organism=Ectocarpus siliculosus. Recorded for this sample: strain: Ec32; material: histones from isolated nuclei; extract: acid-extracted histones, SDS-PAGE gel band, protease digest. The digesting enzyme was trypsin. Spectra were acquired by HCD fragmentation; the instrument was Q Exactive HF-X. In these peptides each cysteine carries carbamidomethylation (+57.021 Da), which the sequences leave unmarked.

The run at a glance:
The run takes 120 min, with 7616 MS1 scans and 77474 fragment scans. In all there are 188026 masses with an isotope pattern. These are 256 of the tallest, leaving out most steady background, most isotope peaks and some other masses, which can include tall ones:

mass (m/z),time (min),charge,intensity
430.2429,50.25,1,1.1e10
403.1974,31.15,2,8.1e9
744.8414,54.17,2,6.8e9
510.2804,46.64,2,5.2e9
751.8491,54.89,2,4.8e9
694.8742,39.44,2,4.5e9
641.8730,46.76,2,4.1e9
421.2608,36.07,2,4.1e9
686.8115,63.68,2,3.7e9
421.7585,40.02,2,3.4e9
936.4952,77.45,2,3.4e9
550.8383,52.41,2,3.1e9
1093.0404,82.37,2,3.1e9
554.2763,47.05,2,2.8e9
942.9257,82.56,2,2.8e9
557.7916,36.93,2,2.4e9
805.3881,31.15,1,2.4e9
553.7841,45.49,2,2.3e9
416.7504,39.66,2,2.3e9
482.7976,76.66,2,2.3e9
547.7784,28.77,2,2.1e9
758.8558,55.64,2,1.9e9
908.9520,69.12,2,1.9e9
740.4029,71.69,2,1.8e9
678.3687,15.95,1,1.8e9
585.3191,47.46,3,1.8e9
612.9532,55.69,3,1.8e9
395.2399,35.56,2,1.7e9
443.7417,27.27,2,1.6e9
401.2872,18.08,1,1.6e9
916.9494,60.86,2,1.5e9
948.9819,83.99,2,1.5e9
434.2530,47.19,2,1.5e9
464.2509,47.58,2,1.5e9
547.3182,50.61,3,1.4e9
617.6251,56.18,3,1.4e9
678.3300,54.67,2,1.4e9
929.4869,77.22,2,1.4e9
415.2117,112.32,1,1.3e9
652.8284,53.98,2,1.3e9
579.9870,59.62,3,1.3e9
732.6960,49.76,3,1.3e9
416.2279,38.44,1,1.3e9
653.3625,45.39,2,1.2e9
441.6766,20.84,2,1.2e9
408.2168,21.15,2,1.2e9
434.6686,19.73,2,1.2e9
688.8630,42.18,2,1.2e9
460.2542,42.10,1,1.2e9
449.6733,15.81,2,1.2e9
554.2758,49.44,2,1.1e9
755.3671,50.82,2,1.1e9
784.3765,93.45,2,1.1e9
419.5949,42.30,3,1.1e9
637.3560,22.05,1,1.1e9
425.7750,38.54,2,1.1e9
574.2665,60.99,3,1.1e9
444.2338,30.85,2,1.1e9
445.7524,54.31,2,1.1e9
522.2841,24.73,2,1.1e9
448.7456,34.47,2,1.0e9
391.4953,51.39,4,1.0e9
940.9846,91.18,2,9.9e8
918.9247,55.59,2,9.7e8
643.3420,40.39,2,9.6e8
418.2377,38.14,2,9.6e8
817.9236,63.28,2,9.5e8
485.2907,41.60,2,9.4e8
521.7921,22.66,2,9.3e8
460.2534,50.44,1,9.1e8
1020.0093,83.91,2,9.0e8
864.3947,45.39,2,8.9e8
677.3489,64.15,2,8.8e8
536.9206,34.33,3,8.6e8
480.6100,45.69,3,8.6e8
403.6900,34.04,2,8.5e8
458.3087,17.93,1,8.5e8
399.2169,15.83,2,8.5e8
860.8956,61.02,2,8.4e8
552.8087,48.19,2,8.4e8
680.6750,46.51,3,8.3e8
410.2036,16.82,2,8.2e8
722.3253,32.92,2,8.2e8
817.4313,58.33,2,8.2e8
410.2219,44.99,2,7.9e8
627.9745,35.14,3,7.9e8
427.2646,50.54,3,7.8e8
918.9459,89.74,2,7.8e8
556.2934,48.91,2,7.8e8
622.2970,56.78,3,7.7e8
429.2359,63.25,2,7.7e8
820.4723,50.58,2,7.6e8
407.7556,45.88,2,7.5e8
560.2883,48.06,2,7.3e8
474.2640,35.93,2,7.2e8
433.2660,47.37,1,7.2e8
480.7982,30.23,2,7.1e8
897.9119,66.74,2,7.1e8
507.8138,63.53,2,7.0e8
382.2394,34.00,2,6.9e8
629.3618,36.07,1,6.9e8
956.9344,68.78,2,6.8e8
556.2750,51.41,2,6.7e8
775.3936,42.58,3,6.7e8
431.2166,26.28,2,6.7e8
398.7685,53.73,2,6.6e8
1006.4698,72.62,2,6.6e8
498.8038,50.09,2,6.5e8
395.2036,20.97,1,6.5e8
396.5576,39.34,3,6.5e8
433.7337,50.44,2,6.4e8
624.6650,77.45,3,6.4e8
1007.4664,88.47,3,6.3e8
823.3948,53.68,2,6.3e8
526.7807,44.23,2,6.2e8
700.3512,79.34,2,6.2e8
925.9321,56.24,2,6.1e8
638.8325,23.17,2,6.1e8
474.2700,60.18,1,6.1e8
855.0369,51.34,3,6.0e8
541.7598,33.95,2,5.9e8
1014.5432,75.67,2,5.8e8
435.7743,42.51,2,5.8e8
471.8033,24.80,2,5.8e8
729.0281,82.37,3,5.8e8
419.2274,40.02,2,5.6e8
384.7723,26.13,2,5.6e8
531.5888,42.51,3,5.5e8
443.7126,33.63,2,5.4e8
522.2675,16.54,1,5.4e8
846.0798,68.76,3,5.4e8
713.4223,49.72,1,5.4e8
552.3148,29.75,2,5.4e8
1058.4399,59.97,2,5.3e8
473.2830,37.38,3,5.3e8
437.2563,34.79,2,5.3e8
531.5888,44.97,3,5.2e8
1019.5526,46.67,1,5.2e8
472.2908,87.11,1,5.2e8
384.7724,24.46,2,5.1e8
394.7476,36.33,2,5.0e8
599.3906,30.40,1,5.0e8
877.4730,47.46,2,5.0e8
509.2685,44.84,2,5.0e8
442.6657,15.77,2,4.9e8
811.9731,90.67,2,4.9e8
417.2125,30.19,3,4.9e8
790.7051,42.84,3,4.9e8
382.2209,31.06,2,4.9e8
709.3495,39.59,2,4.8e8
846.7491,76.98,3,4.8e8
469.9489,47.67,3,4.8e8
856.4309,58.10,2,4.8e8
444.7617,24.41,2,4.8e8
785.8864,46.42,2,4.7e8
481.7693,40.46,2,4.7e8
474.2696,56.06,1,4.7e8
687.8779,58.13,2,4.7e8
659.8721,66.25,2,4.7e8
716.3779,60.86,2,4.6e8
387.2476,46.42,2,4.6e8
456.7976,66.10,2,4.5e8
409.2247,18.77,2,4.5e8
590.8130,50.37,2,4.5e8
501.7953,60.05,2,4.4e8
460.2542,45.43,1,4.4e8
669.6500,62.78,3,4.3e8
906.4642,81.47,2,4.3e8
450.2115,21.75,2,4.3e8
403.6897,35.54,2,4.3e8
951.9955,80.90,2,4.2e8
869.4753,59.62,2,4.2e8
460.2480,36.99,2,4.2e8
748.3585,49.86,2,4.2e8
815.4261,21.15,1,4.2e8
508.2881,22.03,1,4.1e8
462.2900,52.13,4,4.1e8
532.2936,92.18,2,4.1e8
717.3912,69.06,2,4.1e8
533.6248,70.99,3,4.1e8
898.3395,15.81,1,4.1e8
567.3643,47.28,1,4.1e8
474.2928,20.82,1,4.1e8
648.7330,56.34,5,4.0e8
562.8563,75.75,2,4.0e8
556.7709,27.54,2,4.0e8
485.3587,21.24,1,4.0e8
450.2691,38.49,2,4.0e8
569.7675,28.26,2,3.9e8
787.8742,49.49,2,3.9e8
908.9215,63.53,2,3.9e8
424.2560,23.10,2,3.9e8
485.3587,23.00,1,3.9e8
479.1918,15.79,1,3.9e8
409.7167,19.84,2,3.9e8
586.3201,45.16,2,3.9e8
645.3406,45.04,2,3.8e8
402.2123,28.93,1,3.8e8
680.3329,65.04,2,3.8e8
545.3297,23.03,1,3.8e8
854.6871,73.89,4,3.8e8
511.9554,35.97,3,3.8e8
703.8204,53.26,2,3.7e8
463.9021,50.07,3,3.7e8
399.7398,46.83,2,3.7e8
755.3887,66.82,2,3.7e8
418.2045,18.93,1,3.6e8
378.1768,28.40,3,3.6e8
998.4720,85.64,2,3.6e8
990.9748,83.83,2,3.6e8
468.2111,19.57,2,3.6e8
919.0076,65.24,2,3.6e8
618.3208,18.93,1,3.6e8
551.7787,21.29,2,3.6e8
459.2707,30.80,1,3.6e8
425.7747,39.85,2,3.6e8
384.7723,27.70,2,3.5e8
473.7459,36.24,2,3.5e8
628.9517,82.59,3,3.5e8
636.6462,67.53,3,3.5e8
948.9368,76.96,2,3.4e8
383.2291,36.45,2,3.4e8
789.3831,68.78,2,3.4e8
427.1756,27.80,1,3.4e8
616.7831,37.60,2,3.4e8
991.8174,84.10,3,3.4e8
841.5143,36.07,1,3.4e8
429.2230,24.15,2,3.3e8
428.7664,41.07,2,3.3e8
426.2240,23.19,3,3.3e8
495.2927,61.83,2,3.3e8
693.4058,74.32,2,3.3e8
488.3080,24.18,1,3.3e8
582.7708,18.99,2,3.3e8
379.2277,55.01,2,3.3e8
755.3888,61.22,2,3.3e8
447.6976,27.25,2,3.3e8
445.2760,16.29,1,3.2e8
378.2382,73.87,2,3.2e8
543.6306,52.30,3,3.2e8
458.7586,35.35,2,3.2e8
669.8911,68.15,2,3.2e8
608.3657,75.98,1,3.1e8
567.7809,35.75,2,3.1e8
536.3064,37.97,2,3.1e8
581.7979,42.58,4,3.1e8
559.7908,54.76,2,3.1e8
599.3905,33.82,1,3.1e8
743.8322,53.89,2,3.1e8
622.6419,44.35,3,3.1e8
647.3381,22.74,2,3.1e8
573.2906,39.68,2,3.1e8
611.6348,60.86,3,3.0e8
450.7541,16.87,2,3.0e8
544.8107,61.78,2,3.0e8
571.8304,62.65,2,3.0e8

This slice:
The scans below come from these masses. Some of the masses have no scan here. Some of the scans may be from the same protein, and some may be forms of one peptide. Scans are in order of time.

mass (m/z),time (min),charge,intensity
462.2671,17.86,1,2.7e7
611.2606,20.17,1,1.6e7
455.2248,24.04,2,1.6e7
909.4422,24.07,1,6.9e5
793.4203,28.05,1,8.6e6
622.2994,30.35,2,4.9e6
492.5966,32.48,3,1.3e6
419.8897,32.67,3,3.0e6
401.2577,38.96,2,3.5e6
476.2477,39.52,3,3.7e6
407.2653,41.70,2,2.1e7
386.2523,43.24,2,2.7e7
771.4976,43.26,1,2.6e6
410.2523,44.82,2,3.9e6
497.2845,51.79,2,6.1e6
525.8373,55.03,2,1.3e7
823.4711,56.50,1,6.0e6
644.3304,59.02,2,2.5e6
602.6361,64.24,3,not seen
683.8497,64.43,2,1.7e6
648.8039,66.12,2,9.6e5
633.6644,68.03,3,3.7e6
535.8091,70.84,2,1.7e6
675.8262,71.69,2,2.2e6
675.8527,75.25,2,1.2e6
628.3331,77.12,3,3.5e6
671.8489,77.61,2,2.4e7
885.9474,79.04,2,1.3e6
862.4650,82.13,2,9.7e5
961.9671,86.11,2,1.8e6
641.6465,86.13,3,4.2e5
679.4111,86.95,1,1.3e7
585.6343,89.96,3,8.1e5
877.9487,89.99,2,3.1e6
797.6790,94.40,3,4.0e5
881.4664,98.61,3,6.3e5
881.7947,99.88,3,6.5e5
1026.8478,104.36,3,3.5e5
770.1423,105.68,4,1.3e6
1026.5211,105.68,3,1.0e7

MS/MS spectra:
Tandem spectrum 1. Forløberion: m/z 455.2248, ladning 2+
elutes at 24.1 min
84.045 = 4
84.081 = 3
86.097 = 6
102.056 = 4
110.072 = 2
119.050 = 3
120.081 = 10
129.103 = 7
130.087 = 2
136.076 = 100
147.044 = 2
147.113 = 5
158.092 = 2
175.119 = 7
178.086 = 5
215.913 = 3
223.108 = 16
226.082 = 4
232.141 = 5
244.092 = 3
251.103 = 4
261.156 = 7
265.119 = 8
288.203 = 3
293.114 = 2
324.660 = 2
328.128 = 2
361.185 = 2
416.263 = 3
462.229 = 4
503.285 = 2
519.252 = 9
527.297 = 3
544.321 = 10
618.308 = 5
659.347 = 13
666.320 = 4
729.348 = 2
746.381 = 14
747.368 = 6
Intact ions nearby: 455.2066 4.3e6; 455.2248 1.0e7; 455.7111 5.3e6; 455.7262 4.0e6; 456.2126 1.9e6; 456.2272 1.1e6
Peptide call: YSDQQLR
Reliability: confident
Fragment ions:
imm(Q-NH3): 84.045
imm(L/I): 86.097
imm(Y): 136.076
y1-NH3+: 158.092
y1+: 175.119
a2+: 223.108
b2+: 251.103
y2+: 288.203
y3+: 416.263
y4-NH3+: 527.297
y4+: 544.321
y5+: 659.347
y6-NH3+: 729.348
y6+: 746.381
Looks chimeric with: ENFGTEGR/2 at m/z 455.21, with y2+ 232.141, b2+ 244.092, y3+ 361.185, y4+ 462.229, y5+ 519.252, y6+ 666.320

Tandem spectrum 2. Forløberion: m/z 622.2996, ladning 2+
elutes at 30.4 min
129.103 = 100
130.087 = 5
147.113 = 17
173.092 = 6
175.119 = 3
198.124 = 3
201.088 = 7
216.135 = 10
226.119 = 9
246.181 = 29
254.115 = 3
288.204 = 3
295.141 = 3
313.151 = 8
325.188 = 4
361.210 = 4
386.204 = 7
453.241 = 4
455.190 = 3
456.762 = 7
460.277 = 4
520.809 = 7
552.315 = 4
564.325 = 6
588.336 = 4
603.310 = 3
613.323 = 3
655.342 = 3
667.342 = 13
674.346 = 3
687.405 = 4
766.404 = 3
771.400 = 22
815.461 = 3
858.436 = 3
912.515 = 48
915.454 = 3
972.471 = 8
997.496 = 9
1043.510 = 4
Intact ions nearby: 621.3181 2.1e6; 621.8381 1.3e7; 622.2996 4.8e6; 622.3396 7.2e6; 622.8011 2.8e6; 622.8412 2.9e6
Peptide call: EAAGGSPAADEIR
Reliability: confident
Fragment ions:
a2+: 173.092
y1+: 175.119
b2+: 201.088
b3-H2O+: 254.115
y2+: 288.204
GSPA internal: 313.151
y7++: 386.204
b6-H2O+: 455.190
y5+: 603.310
y6+: 674.346
y7+: 771.400
y8+: 858.436
y9+: 915.454
y10+: 972.471
y11+: 1043.510
Looks chimeric with: DSKPQVQVDVK/2 at m/z 621.84, with y1+ 147.113, y2+ 246.181, y3+ 361.210, y4+ 460.277, y5+ 588.336, b6+ 655.342, y6+ 687.405, y7+ 815.461, y8+ 912.515, b9+ 997.496

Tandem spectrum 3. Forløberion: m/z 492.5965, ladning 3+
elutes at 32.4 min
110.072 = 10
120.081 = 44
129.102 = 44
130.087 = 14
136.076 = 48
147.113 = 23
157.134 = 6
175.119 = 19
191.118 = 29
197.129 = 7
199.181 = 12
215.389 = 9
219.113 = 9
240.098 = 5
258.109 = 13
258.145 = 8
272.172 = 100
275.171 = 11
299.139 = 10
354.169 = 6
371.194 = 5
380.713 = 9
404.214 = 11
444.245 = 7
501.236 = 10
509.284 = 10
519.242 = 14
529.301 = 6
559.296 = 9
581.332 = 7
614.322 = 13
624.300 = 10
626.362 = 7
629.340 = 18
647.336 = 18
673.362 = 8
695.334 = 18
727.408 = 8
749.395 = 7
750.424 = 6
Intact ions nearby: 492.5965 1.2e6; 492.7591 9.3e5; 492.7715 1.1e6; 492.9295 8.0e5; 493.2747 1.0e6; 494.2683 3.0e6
Peptide call: AFAEGIHAAVPHQK
Reliability: confident
Fragment ions:
imm(H): 110.072
imm(F): 120.081
y1-H2O+: 129.102
y1-NH3+: 130.087
y1+: 147.113
a2+: 191.118
b2+: 219.113
AEG-H2O internal: 240.098
AEG internal: 258.109
y2-NH3+: 258.145
y2+: 275.171
AEGI internal: 371.194
y8++: 444.245
y4+: 509.284
y10++: 529.301
y12++: 629.340
y7+: 750.424

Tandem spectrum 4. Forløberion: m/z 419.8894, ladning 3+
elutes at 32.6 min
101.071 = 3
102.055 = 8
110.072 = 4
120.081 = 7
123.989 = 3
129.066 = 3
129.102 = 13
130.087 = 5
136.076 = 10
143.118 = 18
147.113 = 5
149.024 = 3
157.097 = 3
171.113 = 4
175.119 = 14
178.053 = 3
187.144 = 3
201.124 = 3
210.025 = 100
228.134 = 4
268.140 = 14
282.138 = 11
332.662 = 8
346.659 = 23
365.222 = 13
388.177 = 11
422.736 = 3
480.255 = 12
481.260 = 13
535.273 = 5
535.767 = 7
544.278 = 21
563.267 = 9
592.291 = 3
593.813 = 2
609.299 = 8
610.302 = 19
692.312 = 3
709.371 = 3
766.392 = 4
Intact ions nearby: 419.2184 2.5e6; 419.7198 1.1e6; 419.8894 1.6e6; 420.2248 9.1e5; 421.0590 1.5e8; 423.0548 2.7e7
Peptide call: AVQDDIRGVER
Reliability: confident
Fragment ions:
imm(Q): 101.071
imm(E): 102.055
a2+: 143.118
b2+: 171.113
y1+: 175.119
y6++: 365.222
y7++: 422.736
y8++: 480.255
y9-H2O++: 535.273
y9-NH3++: 535.767
y9++: 544.278
y10++: 593.813

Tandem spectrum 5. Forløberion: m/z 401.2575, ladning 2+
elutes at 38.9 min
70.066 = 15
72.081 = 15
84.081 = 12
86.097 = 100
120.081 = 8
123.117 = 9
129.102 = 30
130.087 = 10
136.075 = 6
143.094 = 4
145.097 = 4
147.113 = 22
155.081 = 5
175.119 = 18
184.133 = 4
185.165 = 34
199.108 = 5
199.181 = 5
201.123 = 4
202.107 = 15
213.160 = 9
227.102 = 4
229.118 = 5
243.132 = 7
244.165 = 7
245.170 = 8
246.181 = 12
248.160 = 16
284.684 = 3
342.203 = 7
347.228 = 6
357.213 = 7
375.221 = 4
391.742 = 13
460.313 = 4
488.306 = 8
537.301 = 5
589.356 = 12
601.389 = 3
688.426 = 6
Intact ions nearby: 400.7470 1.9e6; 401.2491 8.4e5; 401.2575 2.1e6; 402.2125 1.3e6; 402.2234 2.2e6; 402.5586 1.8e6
Peptide call: IVELVTK
Reliability: fairly confident
Fragment ions:
imm(V): 72.081
imm(K-NH3): 84.081
imm(L/I): 86.097
y1-H2O+: 129.102
y1-NH3+: 130.087
y1+: 147.113
a2+: 185.165
VT internal: 201.123
b2+: 213.160
VE internal: 229.118
EL internal: 243.132
y2+: 248.160
b3+: 342.203
y3+: 347.228
y4+: 460.313
y5+: 589.356
y6+: 688.426

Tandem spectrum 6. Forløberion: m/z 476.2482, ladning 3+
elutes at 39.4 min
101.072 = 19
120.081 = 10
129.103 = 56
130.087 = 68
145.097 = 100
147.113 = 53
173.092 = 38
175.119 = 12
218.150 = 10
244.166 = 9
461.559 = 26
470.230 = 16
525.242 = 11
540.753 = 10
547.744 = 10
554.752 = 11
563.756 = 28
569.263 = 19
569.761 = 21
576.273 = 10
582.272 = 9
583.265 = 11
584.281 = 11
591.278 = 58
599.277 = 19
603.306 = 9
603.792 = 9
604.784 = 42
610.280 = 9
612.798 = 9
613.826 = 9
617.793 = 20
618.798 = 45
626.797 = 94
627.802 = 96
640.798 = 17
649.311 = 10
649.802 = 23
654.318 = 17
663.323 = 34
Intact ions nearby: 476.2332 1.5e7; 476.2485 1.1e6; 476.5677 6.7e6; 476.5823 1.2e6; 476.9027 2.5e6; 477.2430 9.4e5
Peptide call: EAADRIPAADEIR
Reliability: tentative
Not ruled out: EAADRLPAADEIR (tentative)
These differ only by I and L, which have the same mass.
Fragment ions, assuming the first:
a2+: 173.092
y1+: 175.119
b5-H2O+: 525.242
y5+: 603.306
y11++: 613.826

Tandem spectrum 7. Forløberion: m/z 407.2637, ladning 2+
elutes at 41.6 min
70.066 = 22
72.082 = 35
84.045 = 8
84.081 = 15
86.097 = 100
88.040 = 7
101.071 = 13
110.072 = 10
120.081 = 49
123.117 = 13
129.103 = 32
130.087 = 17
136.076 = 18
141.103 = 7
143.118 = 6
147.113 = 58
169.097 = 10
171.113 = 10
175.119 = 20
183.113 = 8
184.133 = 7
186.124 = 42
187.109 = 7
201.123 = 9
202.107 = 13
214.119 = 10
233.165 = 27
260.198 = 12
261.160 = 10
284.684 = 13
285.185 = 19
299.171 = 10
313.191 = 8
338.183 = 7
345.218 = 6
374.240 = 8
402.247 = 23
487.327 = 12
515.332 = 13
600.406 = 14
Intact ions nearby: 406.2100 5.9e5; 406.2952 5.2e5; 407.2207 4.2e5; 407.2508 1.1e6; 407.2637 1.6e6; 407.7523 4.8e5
Peptide call: NVILAGVK
Reliability: confident
Fragment ions:
imm(V): 72.082
imm(K-NH3): 84.081
imm(L/I): 86.097
y1-H2O+: 129.103
y1-NH3+: 130.087
y1+: 147.113
a2+: 186.124
b2+: 214.119
y4+: 374.240
y5+: 487.327
y6+: 600.406

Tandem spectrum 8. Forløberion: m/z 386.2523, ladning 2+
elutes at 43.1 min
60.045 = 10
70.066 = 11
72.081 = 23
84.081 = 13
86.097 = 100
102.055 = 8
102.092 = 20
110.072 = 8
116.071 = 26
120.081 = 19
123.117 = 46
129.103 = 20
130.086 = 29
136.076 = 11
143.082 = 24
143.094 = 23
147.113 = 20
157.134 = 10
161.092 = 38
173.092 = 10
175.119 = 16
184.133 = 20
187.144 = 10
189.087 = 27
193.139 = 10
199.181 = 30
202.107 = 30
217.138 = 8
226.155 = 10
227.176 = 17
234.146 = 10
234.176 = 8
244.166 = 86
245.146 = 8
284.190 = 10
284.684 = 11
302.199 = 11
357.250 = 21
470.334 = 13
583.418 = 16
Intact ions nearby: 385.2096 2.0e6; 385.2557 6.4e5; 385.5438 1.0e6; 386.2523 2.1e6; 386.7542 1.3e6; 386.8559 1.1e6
Peptide call: STLILPK
Reliability: confident
Fragment ions:
a1+: 60.045
imm(P): 70.066
imm(K-NH3): 84.081
imm(L/I): 86.097
y1-H2O+: 129.103
y1-NH3+: 130.086
y1+: 147.113
a2+: 161.092
b2+: 189.087
LI-CO internal: 199.181
y2-H2O+: 226.155
LI internal: 227.176
y2+: 244.166
y3+: 357.250
y4+: 470.334
y5+: 583.418

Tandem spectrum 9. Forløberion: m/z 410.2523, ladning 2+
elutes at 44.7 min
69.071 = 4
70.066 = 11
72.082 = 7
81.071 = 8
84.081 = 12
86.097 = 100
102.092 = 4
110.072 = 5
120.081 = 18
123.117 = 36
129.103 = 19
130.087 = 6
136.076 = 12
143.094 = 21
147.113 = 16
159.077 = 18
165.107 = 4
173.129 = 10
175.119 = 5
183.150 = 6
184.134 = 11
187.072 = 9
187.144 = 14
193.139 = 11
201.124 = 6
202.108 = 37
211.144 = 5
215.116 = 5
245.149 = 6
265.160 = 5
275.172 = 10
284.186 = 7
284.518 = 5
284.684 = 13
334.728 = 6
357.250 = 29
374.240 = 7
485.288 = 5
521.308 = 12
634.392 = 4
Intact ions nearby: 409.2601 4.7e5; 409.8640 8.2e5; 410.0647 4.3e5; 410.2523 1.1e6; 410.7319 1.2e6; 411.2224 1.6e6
Peptide call: ISYVPIK
Reliability: fairly confident
Fragment ions:
imm(P): 70.066
imm(V): 72.082
imm(K-NH3): 84.081
imm(L/I): 86.097
y1-H2O+: 129.103
y1-NH3+: 130.087
imm(Y): 136.076
y1+: 147.113
a2+: 173.129
b2+: 201.124
y3+: 357.250

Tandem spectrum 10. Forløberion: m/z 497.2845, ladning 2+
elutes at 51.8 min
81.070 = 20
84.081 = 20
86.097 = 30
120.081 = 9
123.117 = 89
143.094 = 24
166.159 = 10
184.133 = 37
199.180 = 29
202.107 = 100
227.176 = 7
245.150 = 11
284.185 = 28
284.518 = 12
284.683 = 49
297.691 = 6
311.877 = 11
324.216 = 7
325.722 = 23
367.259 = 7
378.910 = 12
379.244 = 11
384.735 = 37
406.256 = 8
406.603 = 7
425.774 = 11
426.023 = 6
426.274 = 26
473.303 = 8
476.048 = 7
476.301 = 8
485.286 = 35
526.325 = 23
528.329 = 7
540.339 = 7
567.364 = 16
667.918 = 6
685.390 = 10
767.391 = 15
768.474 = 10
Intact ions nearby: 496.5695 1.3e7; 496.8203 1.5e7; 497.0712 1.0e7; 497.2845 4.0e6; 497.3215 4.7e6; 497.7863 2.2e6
Peptide call: LIFTTGDVK
Reliability: tentative
Fragment ions:
imm(K-NH3): 84.081
imm(L/I): 86.097
imm(F): 120.081
a2+: 199.180
b2+: 227.176
y7+: 767.391

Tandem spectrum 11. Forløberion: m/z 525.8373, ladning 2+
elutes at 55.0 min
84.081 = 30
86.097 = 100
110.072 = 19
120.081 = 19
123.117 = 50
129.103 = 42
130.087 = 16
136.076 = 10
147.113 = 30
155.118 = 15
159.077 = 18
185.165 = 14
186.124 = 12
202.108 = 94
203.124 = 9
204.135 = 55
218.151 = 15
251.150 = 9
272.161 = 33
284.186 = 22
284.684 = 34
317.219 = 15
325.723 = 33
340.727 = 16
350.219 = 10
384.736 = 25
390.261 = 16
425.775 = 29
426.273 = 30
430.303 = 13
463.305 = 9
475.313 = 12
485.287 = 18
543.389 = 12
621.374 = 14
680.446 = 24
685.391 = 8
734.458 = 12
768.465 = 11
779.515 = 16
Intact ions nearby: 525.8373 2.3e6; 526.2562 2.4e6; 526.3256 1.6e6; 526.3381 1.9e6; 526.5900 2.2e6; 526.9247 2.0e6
Peptide call: TGIVHLLIGK
Reliability: confident
Fragment ions:
imm(K-NH3): 84.081
imm(L/I): 86.097
imm(H): 110.072
y1-H2O+: 129.103
y1-NH3+: 130.087
y1+: 147.113
b2+: 159.077
y2-H2O+: 186.124
y2+: 204.135
HL internal: 251.150
b3+: 272.161
y3+: 317.219
y6++: 340.727
IVH internal: 350.219
y7++: 390.261
y4+: 430.303
IVHL internal: 463.305
y9++: 475.313
y5+: 543.389
b6+: 621.374
y6+: 680.446
b7+: 734.458
y7+: 779.515

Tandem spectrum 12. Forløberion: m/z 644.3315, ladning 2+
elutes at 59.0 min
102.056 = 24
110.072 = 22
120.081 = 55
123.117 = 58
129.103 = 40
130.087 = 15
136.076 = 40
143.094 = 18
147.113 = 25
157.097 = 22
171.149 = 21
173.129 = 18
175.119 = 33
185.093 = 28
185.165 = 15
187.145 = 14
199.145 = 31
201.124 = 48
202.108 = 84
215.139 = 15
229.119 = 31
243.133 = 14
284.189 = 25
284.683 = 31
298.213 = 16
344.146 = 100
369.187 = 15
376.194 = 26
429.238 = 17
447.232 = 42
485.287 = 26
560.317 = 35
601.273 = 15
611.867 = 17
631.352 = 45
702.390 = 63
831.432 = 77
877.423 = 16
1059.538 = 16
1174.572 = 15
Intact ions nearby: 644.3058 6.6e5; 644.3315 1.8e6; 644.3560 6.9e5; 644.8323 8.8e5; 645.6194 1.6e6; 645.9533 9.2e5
Peptide call: IDDIEAAIAGGSR
Reliability: confident
Fragment ions:
imm(E): 102.056
y1+: 175.119
a2+: 201.124
IE-CO internal: 215.139
b2+: 229.119
IE internal: 243.133
b3+: 344.146
y4+: 376.194
y5+: 447.232
y6+: 560.317
y7+: 631.352
y8+: 702.390
y9+: 831.432
y11+: 1059.538
y12+: 1174.572

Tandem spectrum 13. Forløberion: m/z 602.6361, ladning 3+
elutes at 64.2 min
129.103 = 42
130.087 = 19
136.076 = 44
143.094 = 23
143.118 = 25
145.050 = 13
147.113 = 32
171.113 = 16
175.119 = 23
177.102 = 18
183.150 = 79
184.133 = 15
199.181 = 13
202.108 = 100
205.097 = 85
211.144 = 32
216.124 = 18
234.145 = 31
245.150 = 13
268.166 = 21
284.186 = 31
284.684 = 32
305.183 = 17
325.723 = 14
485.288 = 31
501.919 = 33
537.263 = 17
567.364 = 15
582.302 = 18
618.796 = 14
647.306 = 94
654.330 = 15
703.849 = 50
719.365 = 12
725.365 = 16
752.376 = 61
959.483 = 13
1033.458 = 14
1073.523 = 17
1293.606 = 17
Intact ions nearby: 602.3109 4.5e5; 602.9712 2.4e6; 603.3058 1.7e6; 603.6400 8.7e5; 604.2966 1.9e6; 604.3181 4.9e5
Peptide call: no reliable match

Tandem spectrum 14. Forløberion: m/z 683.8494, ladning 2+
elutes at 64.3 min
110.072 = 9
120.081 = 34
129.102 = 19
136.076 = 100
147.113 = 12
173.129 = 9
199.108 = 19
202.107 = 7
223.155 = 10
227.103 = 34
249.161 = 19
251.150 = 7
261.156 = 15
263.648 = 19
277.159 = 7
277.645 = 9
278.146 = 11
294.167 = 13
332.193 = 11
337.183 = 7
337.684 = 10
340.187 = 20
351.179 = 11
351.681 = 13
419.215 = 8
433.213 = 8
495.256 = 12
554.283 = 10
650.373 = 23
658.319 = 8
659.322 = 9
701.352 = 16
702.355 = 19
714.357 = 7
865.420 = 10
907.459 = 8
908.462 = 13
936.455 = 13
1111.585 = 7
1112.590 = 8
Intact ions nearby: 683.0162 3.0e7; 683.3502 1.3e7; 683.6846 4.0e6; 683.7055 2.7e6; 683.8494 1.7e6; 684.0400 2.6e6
Peptide call: YLGM[Oxidation]TDPEALLK
Reliability: tentative
Fragment ions:
y1-H2O+: 129.102
imm(Y): 136.076
y1+: 147.113
a2+: 249.161
b2+: 277.159
Looks chimeric with: RHPYFYAPELLYYANK/3 at m/z 682.35, with y2+ 261.156, b2+ 294.167, y3+ 332.193, y4+ 495.256, b4+ 554.283, y5+ 658.319, b5+ 701.352

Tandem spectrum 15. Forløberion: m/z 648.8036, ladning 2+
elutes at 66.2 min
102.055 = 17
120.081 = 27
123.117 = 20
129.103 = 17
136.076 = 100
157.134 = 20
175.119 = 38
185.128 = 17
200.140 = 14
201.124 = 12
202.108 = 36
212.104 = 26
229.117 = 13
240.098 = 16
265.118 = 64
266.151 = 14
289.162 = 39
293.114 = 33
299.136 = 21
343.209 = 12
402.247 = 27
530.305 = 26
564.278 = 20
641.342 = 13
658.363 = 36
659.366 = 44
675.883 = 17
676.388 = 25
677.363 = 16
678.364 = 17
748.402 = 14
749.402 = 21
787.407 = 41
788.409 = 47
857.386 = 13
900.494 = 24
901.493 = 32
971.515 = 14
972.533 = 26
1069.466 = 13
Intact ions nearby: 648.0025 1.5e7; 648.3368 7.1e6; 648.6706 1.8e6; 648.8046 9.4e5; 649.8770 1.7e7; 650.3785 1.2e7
Peptide call: QVYFDWDAPR
Reliability: fairly confident
Fragment ions:
imm(F): 120.081
imm(Y): 136.076
y1+: 175.119
a2+: 200.140
y3+: 343.209
y8+: 1069.466
Looks chimeric with: YEPNSPPALALEQQINR/3 at m/z 647.33, with y2+ 289.162, b2+ 293.114, y3+ 402.247, y4+ 530.305, y5+ 658.363, y6+ 787.407, y7+ 900.494

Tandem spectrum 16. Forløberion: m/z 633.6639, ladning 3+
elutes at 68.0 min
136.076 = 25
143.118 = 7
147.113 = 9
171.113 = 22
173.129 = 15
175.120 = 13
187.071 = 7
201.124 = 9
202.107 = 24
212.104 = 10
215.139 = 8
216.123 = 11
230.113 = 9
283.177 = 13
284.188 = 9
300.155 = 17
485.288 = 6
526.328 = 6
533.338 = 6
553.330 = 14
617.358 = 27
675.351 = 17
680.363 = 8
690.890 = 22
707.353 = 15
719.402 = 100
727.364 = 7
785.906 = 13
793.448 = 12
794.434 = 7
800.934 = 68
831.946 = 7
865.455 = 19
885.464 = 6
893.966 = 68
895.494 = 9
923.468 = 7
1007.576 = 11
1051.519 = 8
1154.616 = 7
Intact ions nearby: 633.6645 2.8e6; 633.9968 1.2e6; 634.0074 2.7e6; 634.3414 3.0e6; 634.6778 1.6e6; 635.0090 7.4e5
Peptide call: AGTVTTDVM[Oxidation]LTLEEFKK
Reliability: fairly confident
Fragment ions:
y1+: 147.113
b3-H2O+: 212.104
b3+: 230.113
y5+: 680.363
b8-H2O+: 727.364
y13++: 785.906
y6+: 793.448
y8+: 1007.576
y9+: 1154.616

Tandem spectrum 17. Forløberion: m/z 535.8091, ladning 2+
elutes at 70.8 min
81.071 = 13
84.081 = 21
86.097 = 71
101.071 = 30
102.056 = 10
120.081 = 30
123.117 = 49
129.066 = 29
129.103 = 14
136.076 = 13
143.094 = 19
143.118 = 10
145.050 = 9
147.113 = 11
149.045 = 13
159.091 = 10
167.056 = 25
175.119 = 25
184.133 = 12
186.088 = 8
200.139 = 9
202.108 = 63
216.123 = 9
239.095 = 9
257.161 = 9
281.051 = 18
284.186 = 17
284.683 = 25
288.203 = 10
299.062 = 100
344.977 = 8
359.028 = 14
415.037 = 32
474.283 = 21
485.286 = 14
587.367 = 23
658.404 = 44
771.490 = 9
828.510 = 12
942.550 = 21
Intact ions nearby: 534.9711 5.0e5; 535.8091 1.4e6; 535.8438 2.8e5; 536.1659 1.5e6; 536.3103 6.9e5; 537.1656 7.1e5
Peptide call: GAGGGLALWLR
Reliability: confident
Fragment ions:
imm(L/I): 86.097
a2+: 101.071
b2+: 129.066
imm(W): 159.091
y1+: 175.119
b3+: 186.088
y2+: 288.203
y3+: 474.283
y4+: 587.367
y5+: 658.404
y6+: 771.490
y7+: 828.510
y9+: 942.550

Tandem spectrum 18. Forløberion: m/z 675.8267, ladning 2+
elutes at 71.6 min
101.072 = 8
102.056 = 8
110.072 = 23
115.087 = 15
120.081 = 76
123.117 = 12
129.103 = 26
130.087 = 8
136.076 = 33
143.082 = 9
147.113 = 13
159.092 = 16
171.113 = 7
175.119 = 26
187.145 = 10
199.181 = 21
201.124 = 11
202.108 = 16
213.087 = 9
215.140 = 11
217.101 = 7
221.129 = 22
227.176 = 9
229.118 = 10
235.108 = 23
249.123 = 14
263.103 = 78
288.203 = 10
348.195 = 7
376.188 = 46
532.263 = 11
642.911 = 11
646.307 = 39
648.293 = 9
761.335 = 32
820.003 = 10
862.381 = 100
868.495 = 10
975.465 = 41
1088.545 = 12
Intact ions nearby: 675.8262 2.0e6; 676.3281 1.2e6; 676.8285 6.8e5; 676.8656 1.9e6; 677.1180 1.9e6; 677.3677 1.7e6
Peptide call: FDLLTDNGNWR
Reliability: confident
Fragment ions:
imm(F): 120.081
imm(W): 159.092
y1+: 175.119
LT-CO internal: 187.145
LL-CO internal: 199.181
DL-CO internal: 201.124
LT internal: 215.140
LL internal: 227.176
DL internal: 229.118
a2+: 235.108
b2+: 263.103
a3+: 348.195
b3+: 376.188
y4+: 532.263
y5+: 646.307
y6+: 761.335
y7+: 862.381
y8+: 975.465
y9+: 1088.545

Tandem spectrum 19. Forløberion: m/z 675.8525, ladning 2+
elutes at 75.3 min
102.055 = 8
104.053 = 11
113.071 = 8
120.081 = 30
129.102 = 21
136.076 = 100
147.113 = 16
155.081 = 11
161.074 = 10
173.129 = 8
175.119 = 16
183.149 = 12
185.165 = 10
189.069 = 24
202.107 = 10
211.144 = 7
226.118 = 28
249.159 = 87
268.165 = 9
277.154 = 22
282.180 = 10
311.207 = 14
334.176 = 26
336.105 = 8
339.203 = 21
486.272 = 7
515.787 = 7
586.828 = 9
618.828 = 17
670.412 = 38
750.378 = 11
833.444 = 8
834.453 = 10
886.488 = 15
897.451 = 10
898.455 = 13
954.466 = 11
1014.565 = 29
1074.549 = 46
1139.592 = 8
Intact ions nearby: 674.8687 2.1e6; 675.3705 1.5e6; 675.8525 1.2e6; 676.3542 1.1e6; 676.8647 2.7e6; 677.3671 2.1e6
Peptide call: YLGMTDPEALLK
Reliability: fairly confident
Fragment ions:
imm(E): 102.055
imm(M): 104.053
y1-H2O+: 129.102
imm(Y): 136.076
y1+: 147.113
GM-CO internal: 161.074
GM internal: 189.069
a2+: 249.159
b2+: 277.154
b3+: 334.176
y6+: 670.412
y8+: 886.488
y10+: 1074.549

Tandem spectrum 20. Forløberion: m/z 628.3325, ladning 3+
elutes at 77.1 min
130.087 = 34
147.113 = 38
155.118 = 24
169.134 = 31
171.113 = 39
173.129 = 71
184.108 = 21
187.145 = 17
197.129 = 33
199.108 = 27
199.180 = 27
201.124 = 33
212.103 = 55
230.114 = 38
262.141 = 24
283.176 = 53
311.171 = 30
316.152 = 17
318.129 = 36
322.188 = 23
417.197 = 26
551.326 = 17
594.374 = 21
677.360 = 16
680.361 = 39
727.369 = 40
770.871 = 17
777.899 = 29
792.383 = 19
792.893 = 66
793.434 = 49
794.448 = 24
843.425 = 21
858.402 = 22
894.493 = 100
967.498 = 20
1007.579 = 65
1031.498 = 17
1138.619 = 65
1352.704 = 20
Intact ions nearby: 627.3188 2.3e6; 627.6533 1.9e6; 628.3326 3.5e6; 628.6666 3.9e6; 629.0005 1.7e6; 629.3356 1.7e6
Relative to scan 16, this peptide measures about 15.99 Da lighter. Recurring here: scan 16's b3+, y1+, y5+ and y8+. Moved by the same mass: scan 16's y9+ to 1138.619.
Peptide call: AGTVTTDVMLTLEEFKK
Reliability: confident
Fragment ions:
y1-NH3+: 130.087
y1+: 147.113
TV-CO internal: 173.129
TV internal: 201.124
b3-H2O+: 212.103
b3+: 230.114
b4-H2O+: 311.171
TDV internal: 316.152
TTD internal: 318.129
VTTD internal: 417.197
y5+: 680.361
b8-H2O+: 727.369
b9-H2O+: 858.402
y7+: 894.493
y8+: 1007.579
y9+: 1138.619
y11+: 1352.704

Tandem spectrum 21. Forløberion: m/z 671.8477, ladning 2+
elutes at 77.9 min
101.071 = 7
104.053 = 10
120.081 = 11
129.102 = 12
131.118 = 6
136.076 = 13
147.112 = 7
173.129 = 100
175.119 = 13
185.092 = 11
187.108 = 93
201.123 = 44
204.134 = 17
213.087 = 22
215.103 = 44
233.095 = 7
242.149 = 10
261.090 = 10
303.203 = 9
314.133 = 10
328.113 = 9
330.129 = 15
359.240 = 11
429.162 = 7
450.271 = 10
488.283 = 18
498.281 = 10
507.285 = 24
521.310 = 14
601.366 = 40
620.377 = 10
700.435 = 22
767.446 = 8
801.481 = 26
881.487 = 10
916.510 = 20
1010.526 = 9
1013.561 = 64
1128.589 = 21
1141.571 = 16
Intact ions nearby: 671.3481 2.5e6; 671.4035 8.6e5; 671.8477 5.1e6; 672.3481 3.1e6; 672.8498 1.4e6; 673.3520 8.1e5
Peptide call: DVDPDTVIEAIR
Reliability: confident
Fragment ions:
TV-CO internal: 173.129
y1+: 175.119
DP-CO internal: 185.092
a2+: 187.108
TV internal: 201.123
DP internal: 213.087
b2+: 215.103
PDT internal: 314.133
DPD internal: 328.113
b3+: 330.129
y3+: 359.240
DPDT internal: 429.162
y4+: 488.283
y9-H2O++: 498.281
y9++: 507.285
y5+: 601.366
y6+: 700.435
y7+: 801.481
y8+: 916.510
y9+: 1013.561
y10+: 1128.589

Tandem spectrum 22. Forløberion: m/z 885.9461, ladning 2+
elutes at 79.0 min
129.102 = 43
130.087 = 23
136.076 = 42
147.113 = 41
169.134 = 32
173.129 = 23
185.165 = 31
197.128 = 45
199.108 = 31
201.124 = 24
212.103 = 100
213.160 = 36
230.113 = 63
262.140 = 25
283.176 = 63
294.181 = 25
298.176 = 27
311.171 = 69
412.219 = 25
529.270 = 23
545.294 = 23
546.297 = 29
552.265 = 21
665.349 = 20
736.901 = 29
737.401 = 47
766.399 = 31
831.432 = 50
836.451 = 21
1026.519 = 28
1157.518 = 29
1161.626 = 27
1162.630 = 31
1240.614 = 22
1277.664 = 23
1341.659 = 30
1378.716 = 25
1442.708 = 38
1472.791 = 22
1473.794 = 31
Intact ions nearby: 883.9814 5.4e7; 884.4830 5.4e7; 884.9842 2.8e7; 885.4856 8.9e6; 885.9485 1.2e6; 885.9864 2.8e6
Relative to scan 16, this peptide measures about 128.09 Da lighter. Recurring here: scan 16's b3+ and y1+. Moved by the same mass: that scan's y5+ to 552.265 (y4+ here), y6+ to 665.349 (y5+ here), y9+ to 1026.519 (y8+ here).
Peptide call: AGTVTTDVM[Oxidation]LTLEEFK
Reliability: confident
Fragment ions:
y1-H2O+: 129.102
y1-NH3+: 130.087
y1+: 147.113
b3-H2O+: 212.103
b3+: 230.113
y2+: 294.181
b4-H2O+: 311.171
b5-H2O+: 412.219
y4+: 552.265
y5+: 665.349
y6+: 766.399
y8+: 1026.519
y10+: 1240.614
y11-CH4SO+: 1277.664
y11+: 1341.659
y12-CH4SO+: 1378.716
y12+: 1442.708

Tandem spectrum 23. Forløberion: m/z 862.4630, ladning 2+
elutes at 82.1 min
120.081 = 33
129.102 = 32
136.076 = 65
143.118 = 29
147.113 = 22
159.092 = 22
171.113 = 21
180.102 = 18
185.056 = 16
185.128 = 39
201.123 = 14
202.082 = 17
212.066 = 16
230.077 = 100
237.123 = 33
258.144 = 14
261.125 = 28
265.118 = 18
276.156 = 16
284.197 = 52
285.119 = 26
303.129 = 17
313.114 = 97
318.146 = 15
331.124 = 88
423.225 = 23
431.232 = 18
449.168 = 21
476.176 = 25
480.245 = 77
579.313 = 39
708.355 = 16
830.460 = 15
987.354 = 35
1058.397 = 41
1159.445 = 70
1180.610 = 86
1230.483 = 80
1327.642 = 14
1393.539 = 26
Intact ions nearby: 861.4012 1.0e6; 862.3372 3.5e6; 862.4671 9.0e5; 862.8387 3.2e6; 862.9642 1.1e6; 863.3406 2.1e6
Peptide call: IAVLM[Oxidation]PLETITSEYK
Reliability: fairly confident
Not ruled out: IAVLM[Oxidation]PLETITSYEK (doubtful)
The peaks leave doubt about the order of one residue pair.
Fragment ions, assuming the first:
y1-H2O+: 129.102
imm(Y): 136.076
y1+: 147.113
b2+: 185.128
b3+: 284.197
prec-CH4SO++: 830.460
y10+: 1180.610
y11+: 1327.642

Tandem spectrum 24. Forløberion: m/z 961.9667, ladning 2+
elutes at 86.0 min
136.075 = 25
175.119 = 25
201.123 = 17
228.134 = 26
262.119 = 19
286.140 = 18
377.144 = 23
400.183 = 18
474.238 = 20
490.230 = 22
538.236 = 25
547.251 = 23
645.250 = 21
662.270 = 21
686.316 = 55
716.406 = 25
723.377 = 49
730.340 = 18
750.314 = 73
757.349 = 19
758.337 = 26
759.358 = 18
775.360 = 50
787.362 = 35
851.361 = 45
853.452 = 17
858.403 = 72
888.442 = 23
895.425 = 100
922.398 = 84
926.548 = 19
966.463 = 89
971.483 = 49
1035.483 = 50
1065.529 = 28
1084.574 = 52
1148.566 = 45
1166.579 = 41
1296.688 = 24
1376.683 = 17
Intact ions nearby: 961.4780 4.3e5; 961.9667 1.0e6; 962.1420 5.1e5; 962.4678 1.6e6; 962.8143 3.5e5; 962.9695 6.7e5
Peptide call: GDLNFDILIATPDM[Oxidation]M[Oxidation]PK
Reliability: confident
Fragment ions:
b3+: 286.140
NFD internal: 377.144
b4+: 400.183
y4-CH4SO+: 474.238
DLNF internal: 490.230
y4+: 538.236
b5+: 547.251
b6-NH3+: 645.250
b6+: 662.270
y6-CH4SO+: 686.316
y6+: 750.314
b7-H2O+: 757.349
b7-NH3+: 758.337
b7+: 775.360
y7-CH4SO+: 787.362
y7+: 851.361
y8-CH4SO+: 858.403
b8+: 888.442
y8+: 922.398
y9-CH4SO+: 971.483
y9+: 1035.483
y10-CH4SO+: 1084.574
y10+: 1148.566
y12+: 1376.683

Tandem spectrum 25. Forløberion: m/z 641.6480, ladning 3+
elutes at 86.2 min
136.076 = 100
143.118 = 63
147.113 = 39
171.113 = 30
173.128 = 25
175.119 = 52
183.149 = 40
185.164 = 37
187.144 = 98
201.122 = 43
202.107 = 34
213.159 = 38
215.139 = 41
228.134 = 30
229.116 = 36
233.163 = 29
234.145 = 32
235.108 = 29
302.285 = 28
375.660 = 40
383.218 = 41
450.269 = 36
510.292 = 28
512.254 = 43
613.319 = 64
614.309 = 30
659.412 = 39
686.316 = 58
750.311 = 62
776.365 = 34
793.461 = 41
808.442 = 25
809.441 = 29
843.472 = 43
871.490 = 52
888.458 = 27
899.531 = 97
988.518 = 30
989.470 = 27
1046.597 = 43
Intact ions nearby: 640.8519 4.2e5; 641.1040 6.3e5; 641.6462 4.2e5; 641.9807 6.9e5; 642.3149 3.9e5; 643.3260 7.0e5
Peptide call: GDLNFDILIATPDM[Oxidation]M[Oxidation]PK
Reliability: tentative
Fragment ions:
y1+: 147.113
y6++: 375.660
y6-CH4SO+: 686.316
y6+: 750.311
b8+: 888.458

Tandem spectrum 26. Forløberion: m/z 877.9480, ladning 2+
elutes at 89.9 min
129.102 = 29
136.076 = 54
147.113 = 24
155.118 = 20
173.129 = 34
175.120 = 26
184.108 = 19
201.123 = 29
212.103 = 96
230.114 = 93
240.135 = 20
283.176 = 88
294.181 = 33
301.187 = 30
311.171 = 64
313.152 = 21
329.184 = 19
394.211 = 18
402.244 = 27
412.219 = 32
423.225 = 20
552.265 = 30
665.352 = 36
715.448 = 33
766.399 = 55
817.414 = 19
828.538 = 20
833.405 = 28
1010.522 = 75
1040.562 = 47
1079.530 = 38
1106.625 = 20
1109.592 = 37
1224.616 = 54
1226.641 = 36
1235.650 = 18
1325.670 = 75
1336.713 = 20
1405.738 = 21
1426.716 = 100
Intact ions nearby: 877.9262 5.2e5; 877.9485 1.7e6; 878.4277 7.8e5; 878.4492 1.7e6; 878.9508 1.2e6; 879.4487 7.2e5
Against scan 22, this peptide measures about 16.00 Da lighter. The peaks in common include that scan's b3+, y1+, y2+, y4+, y5+ and y6+. Moved by the same mass: that scan's y8+ to 1010.522, y10+ to 1224.616, y11+ to 1325.670, y12+ to 1426.716.
Peptide call: AGTVTTDVMLTLEEFK
Reliability: confident
Fragment ions:
y1-H2O+: 129.102
y1+: 147.113
TV-CO internal: 173.129
TV internal: 201.123
b3-H2O+: 212.103
b3+: 230.114
y2+: 294.181
a4+: 301.187
b4-H2O+: 311.171
b4+: 329.184
b5-H2O+: 412.219
y3+: 423.225
y4+: 552.265
y5+: 665.352
y6+: 766.399
y8+: 1010.522
y9+: 1109.592
y10+: 1224.616
y11+: 1325.670
y12+: 1426.716

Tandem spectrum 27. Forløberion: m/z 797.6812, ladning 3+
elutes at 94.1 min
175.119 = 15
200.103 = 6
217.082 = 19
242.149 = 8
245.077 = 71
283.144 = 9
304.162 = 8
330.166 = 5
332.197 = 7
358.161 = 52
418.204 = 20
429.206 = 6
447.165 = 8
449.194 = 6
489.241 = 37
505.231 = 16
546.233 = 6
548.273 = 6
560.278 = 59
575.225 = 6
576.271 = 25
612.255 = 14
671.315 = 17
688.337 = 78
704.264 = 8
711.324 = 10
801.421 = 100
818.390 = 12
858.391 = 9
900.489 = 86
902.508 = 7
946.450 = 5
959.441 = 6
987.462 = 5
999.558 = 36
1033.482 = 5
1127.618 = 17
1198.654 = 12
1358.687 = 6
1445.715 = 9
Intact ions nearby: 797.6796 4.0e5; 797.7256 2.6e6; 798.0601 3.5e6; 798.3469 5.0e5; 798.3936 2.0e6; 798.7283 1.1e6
Peptide call: none found

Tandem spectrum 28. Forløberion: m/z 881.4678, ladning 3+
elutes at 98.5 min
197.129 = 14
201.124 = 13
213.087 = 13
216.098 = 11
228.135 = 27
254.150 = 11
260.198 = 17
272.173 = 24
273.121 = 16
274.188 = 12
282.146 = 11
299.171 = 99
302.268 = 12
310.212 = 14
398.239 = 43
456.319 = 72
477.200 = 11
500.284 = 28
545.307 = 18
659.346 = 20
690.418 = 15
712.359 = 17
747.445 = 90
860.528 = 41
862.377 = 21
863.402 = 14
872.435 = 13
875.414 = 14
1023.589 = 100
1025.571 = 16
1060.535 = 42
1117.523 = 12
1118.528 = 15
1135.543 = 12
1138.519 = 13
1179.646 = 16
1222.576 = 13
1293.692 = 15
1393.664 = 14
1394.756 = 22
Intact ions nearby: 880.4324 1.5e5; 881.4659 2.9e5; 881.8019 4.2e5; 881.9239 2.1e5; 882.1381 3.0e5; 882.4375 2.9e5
Peptide call: AVQVFNPDYTITNGVYLGSFPVLK
Reliability: confident
Fragment ions:
PV internal: 197.129
PD internal: 213.087
TN internal: 216.098
VQ internal: 228.135
y2+: 260.198
TNG internal: 273.121
b3-NH3+: 282.146
b3+: 299.171
PVL internal: 310.212
b4+: 398.239
y4+: 456.319
PDYT internal: 477.200
b5+: 545.307
b6+: 659.346
y6+: 690.418
y7+: 747.445
y8+: 860.528
y9+: 1023.589
b10-H2O+: 1117.523
b10-NH3+: 1118.528
b10+: 1135.543
y13+: 1394.756

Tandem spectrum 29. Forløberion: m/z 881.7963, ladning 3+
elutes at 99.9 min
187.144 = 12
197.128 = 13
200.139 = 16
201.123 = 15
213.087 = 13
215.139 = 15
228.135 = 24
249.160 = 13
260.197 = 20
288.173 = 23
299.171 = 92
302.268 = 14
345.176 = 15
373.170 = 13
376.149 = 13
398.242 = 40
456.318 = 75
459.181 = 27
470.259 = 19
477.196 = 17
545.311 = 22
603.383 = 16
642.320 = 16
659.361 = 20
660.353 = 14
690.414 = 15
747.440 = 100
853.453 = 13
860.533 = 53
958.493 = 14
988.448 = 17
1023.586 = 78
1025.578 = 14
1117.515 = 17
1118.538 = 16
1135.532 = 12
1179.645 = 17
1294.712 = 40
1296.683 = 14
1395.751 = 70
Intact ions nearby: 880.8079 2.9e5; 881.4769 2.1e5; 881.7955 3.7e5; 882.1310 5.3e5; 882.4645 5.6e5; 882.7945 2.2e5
Relative to scan 28, this peptide measures about 0.99 Da heavier. Recurring here: scan 28's b6+, b10+, y2+, y4+, y6+, y7+, y8+ and y9+. Shifted by that mass: that scan's y13+ to 1395.751.
Peptide call: AVQVFNPDYTITN[Deamidated]GVYLGSFPVLK
Reliability: confident
Fragment ions:
TI-CO internal: 187.144
PV internal: 197.128
VQ-CO internal: 200.139
PD internal: 213.087
TI internal: 215.139
VQ internal: 228.135
y2+: 260.197
b3+: 299.171
TN[Deamidated]GV internal: 373.170
PDY internal: 376.149
b4+: 398.242
y4+: 456.318
PDYT internal: 477.196
b5+: 545.311
y5+: 603.383
b6-NH3+: 642.320
b6+: 659.361
y6+: 690.414
y7+: 747.440
y8+: 860.533
y9+: 1023.586
b10-H2O+: 1117.515
b10+: 1135.532
y12+: 1294.712
y13+: 1395.751

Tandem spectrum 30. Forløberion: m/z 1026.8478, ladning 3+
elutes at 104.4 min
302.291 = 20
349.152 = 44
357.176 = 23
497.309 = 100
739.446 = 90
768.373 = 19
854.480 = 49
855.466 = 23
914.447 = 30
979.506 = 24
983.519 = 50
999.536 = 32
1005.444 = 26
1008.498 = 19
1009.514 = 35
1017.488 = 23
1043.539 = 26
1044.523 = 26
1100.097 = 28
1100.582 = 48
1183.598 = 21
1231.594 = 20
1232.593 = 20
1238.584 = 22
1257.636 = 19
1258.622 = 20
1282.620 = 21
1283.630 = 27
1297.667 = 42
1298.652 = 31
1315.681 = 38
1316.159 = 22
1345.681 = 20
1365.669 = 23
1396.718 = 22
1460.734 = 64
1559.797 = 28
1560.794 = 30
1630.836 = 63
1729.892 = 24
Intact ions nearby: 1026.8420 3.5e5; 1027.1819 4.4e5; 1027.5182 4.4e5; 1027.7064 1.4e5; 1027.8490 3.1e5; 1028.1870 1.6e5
Peptide call: SNFTDSDLLENLVAVYNSIEN[Deamidated]NKPPGVK
Reliability: fairly confident
Not ruled out: SNFTDSDLLENLVAVYNSIENN[Deamidated]KPPGVK (doubtful)
Localization is not certain.
Fragment ions, assuming the first:
b3+: 349.152
LEN internal: 357.176
y5+: 497.309
y7+: 739.446
y8+: 854.480
y9+: 983.519
y19++: 1043.539
y20++: 1100.097
y23++: 1257.636
b23-H2O++: 1282.620
y12+: 1297.667
y25++: 1365.669
y13+: 1460.734
y14+: 1559.797
y14+ isotope: 1560.794
y15+: 1630.836
y16+: 1729.892

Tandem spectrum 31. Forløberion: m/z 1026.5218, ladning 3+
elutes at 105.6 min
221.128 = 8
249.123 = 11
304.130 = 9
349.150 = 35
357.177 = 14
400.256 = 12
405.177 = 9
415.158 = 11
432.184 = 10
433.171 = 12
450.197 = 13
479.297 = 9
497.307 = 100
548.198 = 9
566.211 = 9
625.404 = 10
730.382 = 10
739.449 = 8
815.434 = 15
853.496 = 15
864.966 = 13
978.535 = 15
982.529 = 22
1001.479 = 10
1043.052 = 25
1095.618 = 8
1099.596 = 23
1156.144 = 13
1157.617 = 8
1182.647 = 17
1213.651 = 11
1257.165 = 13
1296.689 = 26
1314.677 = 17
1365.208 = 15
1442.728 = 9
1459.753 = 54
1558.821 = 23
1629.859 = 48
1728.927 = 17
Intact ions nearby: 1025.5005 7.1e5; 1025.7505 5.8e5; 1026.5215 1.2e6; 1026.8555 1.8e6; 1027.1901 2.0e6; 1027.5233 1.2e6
Compared with scan 30, this peptide measures about 0.98 Da lighter. Recurring here: that scan's b3+, y5+ and y7+. Shifted by that mass: that scan's y8+ to 853.496, y9+ to 982.529, y12+ to 1296.689, y13+ to 1459.753, y14+ to 1558.821.
Peptide call: SNFTDSDLLENLVAVYNSIENNKPPGVK
Reliability: confident
Fragment ions:
FT-CO internal: 221.128
FT internal: 249.123
b3+: 349.150
LEN internal: 357.177
y4+: 400.256
b4-H2O+: 432.184
b4-NH3+: 433.171
b4+: 450.197
y5+: 497.307
b5-NH3+: 548.198
y6+: 625.404
y13++: 730.382
y7+: 739.449
y15++: 815.434
y8+: 853.496
y16++: 864.966
y18++: 978.535
y9+: 982.529
y19++: 1043.052
y10+: 1095.618
y20++: 1099.596
y21++: 1156.144
y11+: 1182.647
y22++: 1213.651
y23++: 1257.165
y12+: 1296.689
y24++: 1314.677
y25++: 1365.208
y13-NH3+: 1442.728
y13+: 1459.753
y14+: 1558.821
y15+: 1629.859
y16+: 1728.927

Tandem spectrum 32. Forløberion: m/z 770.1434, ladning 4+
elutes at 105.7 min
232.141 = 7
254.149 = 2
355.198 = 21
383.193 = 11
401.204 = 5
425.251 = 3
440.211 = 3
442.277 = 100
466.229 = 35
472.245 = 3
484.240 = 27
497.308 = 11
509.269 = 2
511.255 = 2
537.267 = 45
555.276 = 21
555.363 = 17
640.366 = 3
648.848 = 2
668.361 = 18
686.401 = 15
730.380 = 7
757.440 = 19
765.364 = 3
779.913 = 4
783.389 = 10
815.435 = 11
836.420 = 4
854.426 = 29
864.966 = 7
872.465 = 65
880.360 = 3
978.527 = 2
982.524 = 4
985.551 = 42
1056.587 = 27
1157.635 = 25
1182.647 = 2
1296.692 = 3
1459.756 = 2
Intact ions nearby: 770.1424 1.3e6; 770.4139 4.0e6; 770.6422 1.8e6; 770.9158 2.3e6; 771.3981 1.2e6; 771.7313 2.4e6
The same neutral mass as scan 31, in a different charge state and at about the same time. Recurring here: that scan's y9+, y11+, y12+, y13+, y13++, y15++, y16++ and y18++.
Peptide call: SNFTDSDLLENLVAVYNSIENNKPPGVK
Reliability: fairly confident
Fragment ions:
y5+: 497.308
y12++: 648.848
y13++: 730.380
y14++: 779.913
y15++: 815.435
y16++: 864.966
b8+: 880.360
y18++: 978.527
y9+: 982.524
y11+: 1182.647
y12+: 1296.692
y13+: 1459.756

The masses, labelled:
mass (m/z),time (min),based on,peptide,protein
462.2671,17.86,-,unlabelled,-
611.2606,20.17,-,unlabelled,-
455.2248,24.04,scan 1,YSDQQLR,rpl1
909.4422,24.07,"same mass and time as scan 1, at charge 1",YSDQQLR,rpl1
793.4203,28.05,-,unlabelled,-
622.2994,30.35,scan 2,EAAGGSPAADEIR,a variant or close relative of Uncharacterized protein (D7G8Q1)
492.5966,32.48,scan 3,AFAEGIHAAVPHQK,Isocitrate lyase (D7FLB9)
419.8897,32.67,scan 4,AVQDDIRGVER,Uncharacterized protein (D7G8Q1)
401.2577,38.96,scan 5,IVELVTK,UBA1
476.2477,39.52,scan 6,EAADRIPAADEIR (I or L uncertain),Uncharacterized protein (D7G8Q1)
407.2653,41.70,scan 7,NVILAGVK,UBA1
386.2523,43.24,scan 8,STLILPK,rpl1
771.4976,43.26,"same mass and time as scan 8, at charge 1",STLILPK,rpl1
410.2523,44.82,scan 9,ISYVPIK,Plastid lipid-associated protein/fibrillin conserved domain-containing protein (D7FN82)
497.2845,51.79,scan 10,LIFTTGDVK (uncertain),"Plastid lipid-associated protein/fibrillin conserved domain-containing protein (D7FN82), if the peptide is right"
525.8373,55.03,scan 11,TGIVHLLIGK,rpl1
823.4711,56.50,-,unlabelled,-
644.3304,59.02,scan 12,IDDIEAAIAGGSR,Uncharacterized protein (D7G8Q1)
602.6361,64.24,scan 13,unlabelled,-
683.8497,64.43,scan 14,YLGM[Oxidation]TDPEALLK (uncertain),"Uncharacterized protein (D7G8Q1), if the peptide is right"
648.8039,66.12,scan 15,QVYFDWDAPR,Isocitrate lyase (D7FLB9)
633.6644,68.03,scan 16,AGTVTTDVM[Oxidation]LTLEEFKK,rpl1
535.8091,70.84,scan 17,GAGGGLALWLR,Plastid lipid-associated protein/fibrillin conserved domain-containing protein (D7FN82)
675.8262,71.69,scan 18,FDLLTDNGNWR,Plastid lipid-associated protein/fibrillin conserved domain-containing protein (D7FN82)
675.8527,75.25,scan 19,YLGMTDPEALLK,Uncharacterized protein (D7G8Q1)
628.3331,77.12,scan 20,AGTVTTDVMLTLEEFKK,rpl1
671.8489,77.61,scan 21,DVDPDTVIEAIR,Plastid lipid-associated protein/fibrillin conserved domain-containing protein (D7FN82)
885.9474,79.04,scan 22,AGTVTTDVM[Oxidation]LTLEEFK,rpl1
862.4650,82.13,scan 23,IAVLM[Oxidation]PLETITSEYK,rpl1
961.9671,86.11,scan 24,GDLNFDILIATPDM[Oxidation]M[Oxidation]PK,rpl1
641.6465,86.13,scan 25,GDLNFDILIATPDM[Oxidation]M[Oxidation]PK (uncertain),"rpl1, if the peptide is right"
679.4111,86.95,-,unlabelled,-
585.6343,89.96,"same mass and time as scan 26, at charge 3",AGTVTTDVMLTLEEFK,rpl1
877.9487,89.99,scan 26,AGTVTTDVMLTLEEFK,rpl1
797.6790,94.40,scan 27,unlabelled,-
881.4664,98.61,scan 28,AVQVFNPDYTITNGVYLGSFPVLK,Plastid lipid-associated protein/fibrillin conserved domain-containing protein (D7FN82)
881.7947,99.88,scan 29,AVQVFNPDYTITN[Deamidated]GVYLGSFPVLK,Plastid lipid-associated protein/fibrillin conserved domain-containing protein (D7FN82)
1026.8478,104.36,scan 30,SNFTDSDLLENLVAVYNSIEN[Deamidated]NKPPGVK (site uncertain),rpl1
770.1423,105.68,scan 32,SNFTDSDLLENLVAVYNSIENNKPPGVK,rpl1
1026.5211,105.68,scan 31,SNFTDSDLLENLVAVYNSIENNKPPGVK,rpl1

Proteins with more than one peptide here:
- Scans 1, 8, 11, 16, 20, 22, 23, 24, 26, 30, 31 and 32: 8 peptides of Large ribosomal subunit protein uL1c (rpl1, D1J715). These scans cover residues 53-66, 74-88, 106-122, 141-157 and 167-204 of its 230 residues. Scan 25 may belong here too.
- Scans 2, 4, 6, 12 and 19: 5 peptides of Uncharacterized protein (Esi_0091_0053, D7G8Q1) or of its close relatives. Scan 14 may belong here too.
- Scans 3 and 15: 2 peptides of Isocitrate lyase (Esi_0159_0005, D7FLB9). These scans cover residues 373-382 and 425-438 of its 589 residues.
- Scans 5 and 7: 2 peptides of E1 ubiquitin-activating enzyme (UBA1, D7G2V5). These scans cover residues 63-70 and 995-1001 of its 1036 residues.
- Scans 9, 17, 18, 21, 28 and 29: 5 peptides of Plastid lipid-associated protein/fibrillin conserved domain-containing protein (Esi_0177_0019, D7FN82). These scans cover residues 86-97, 119-129, 147-177 and 232-242 of its 246 residues. Scan 10 may belong here too.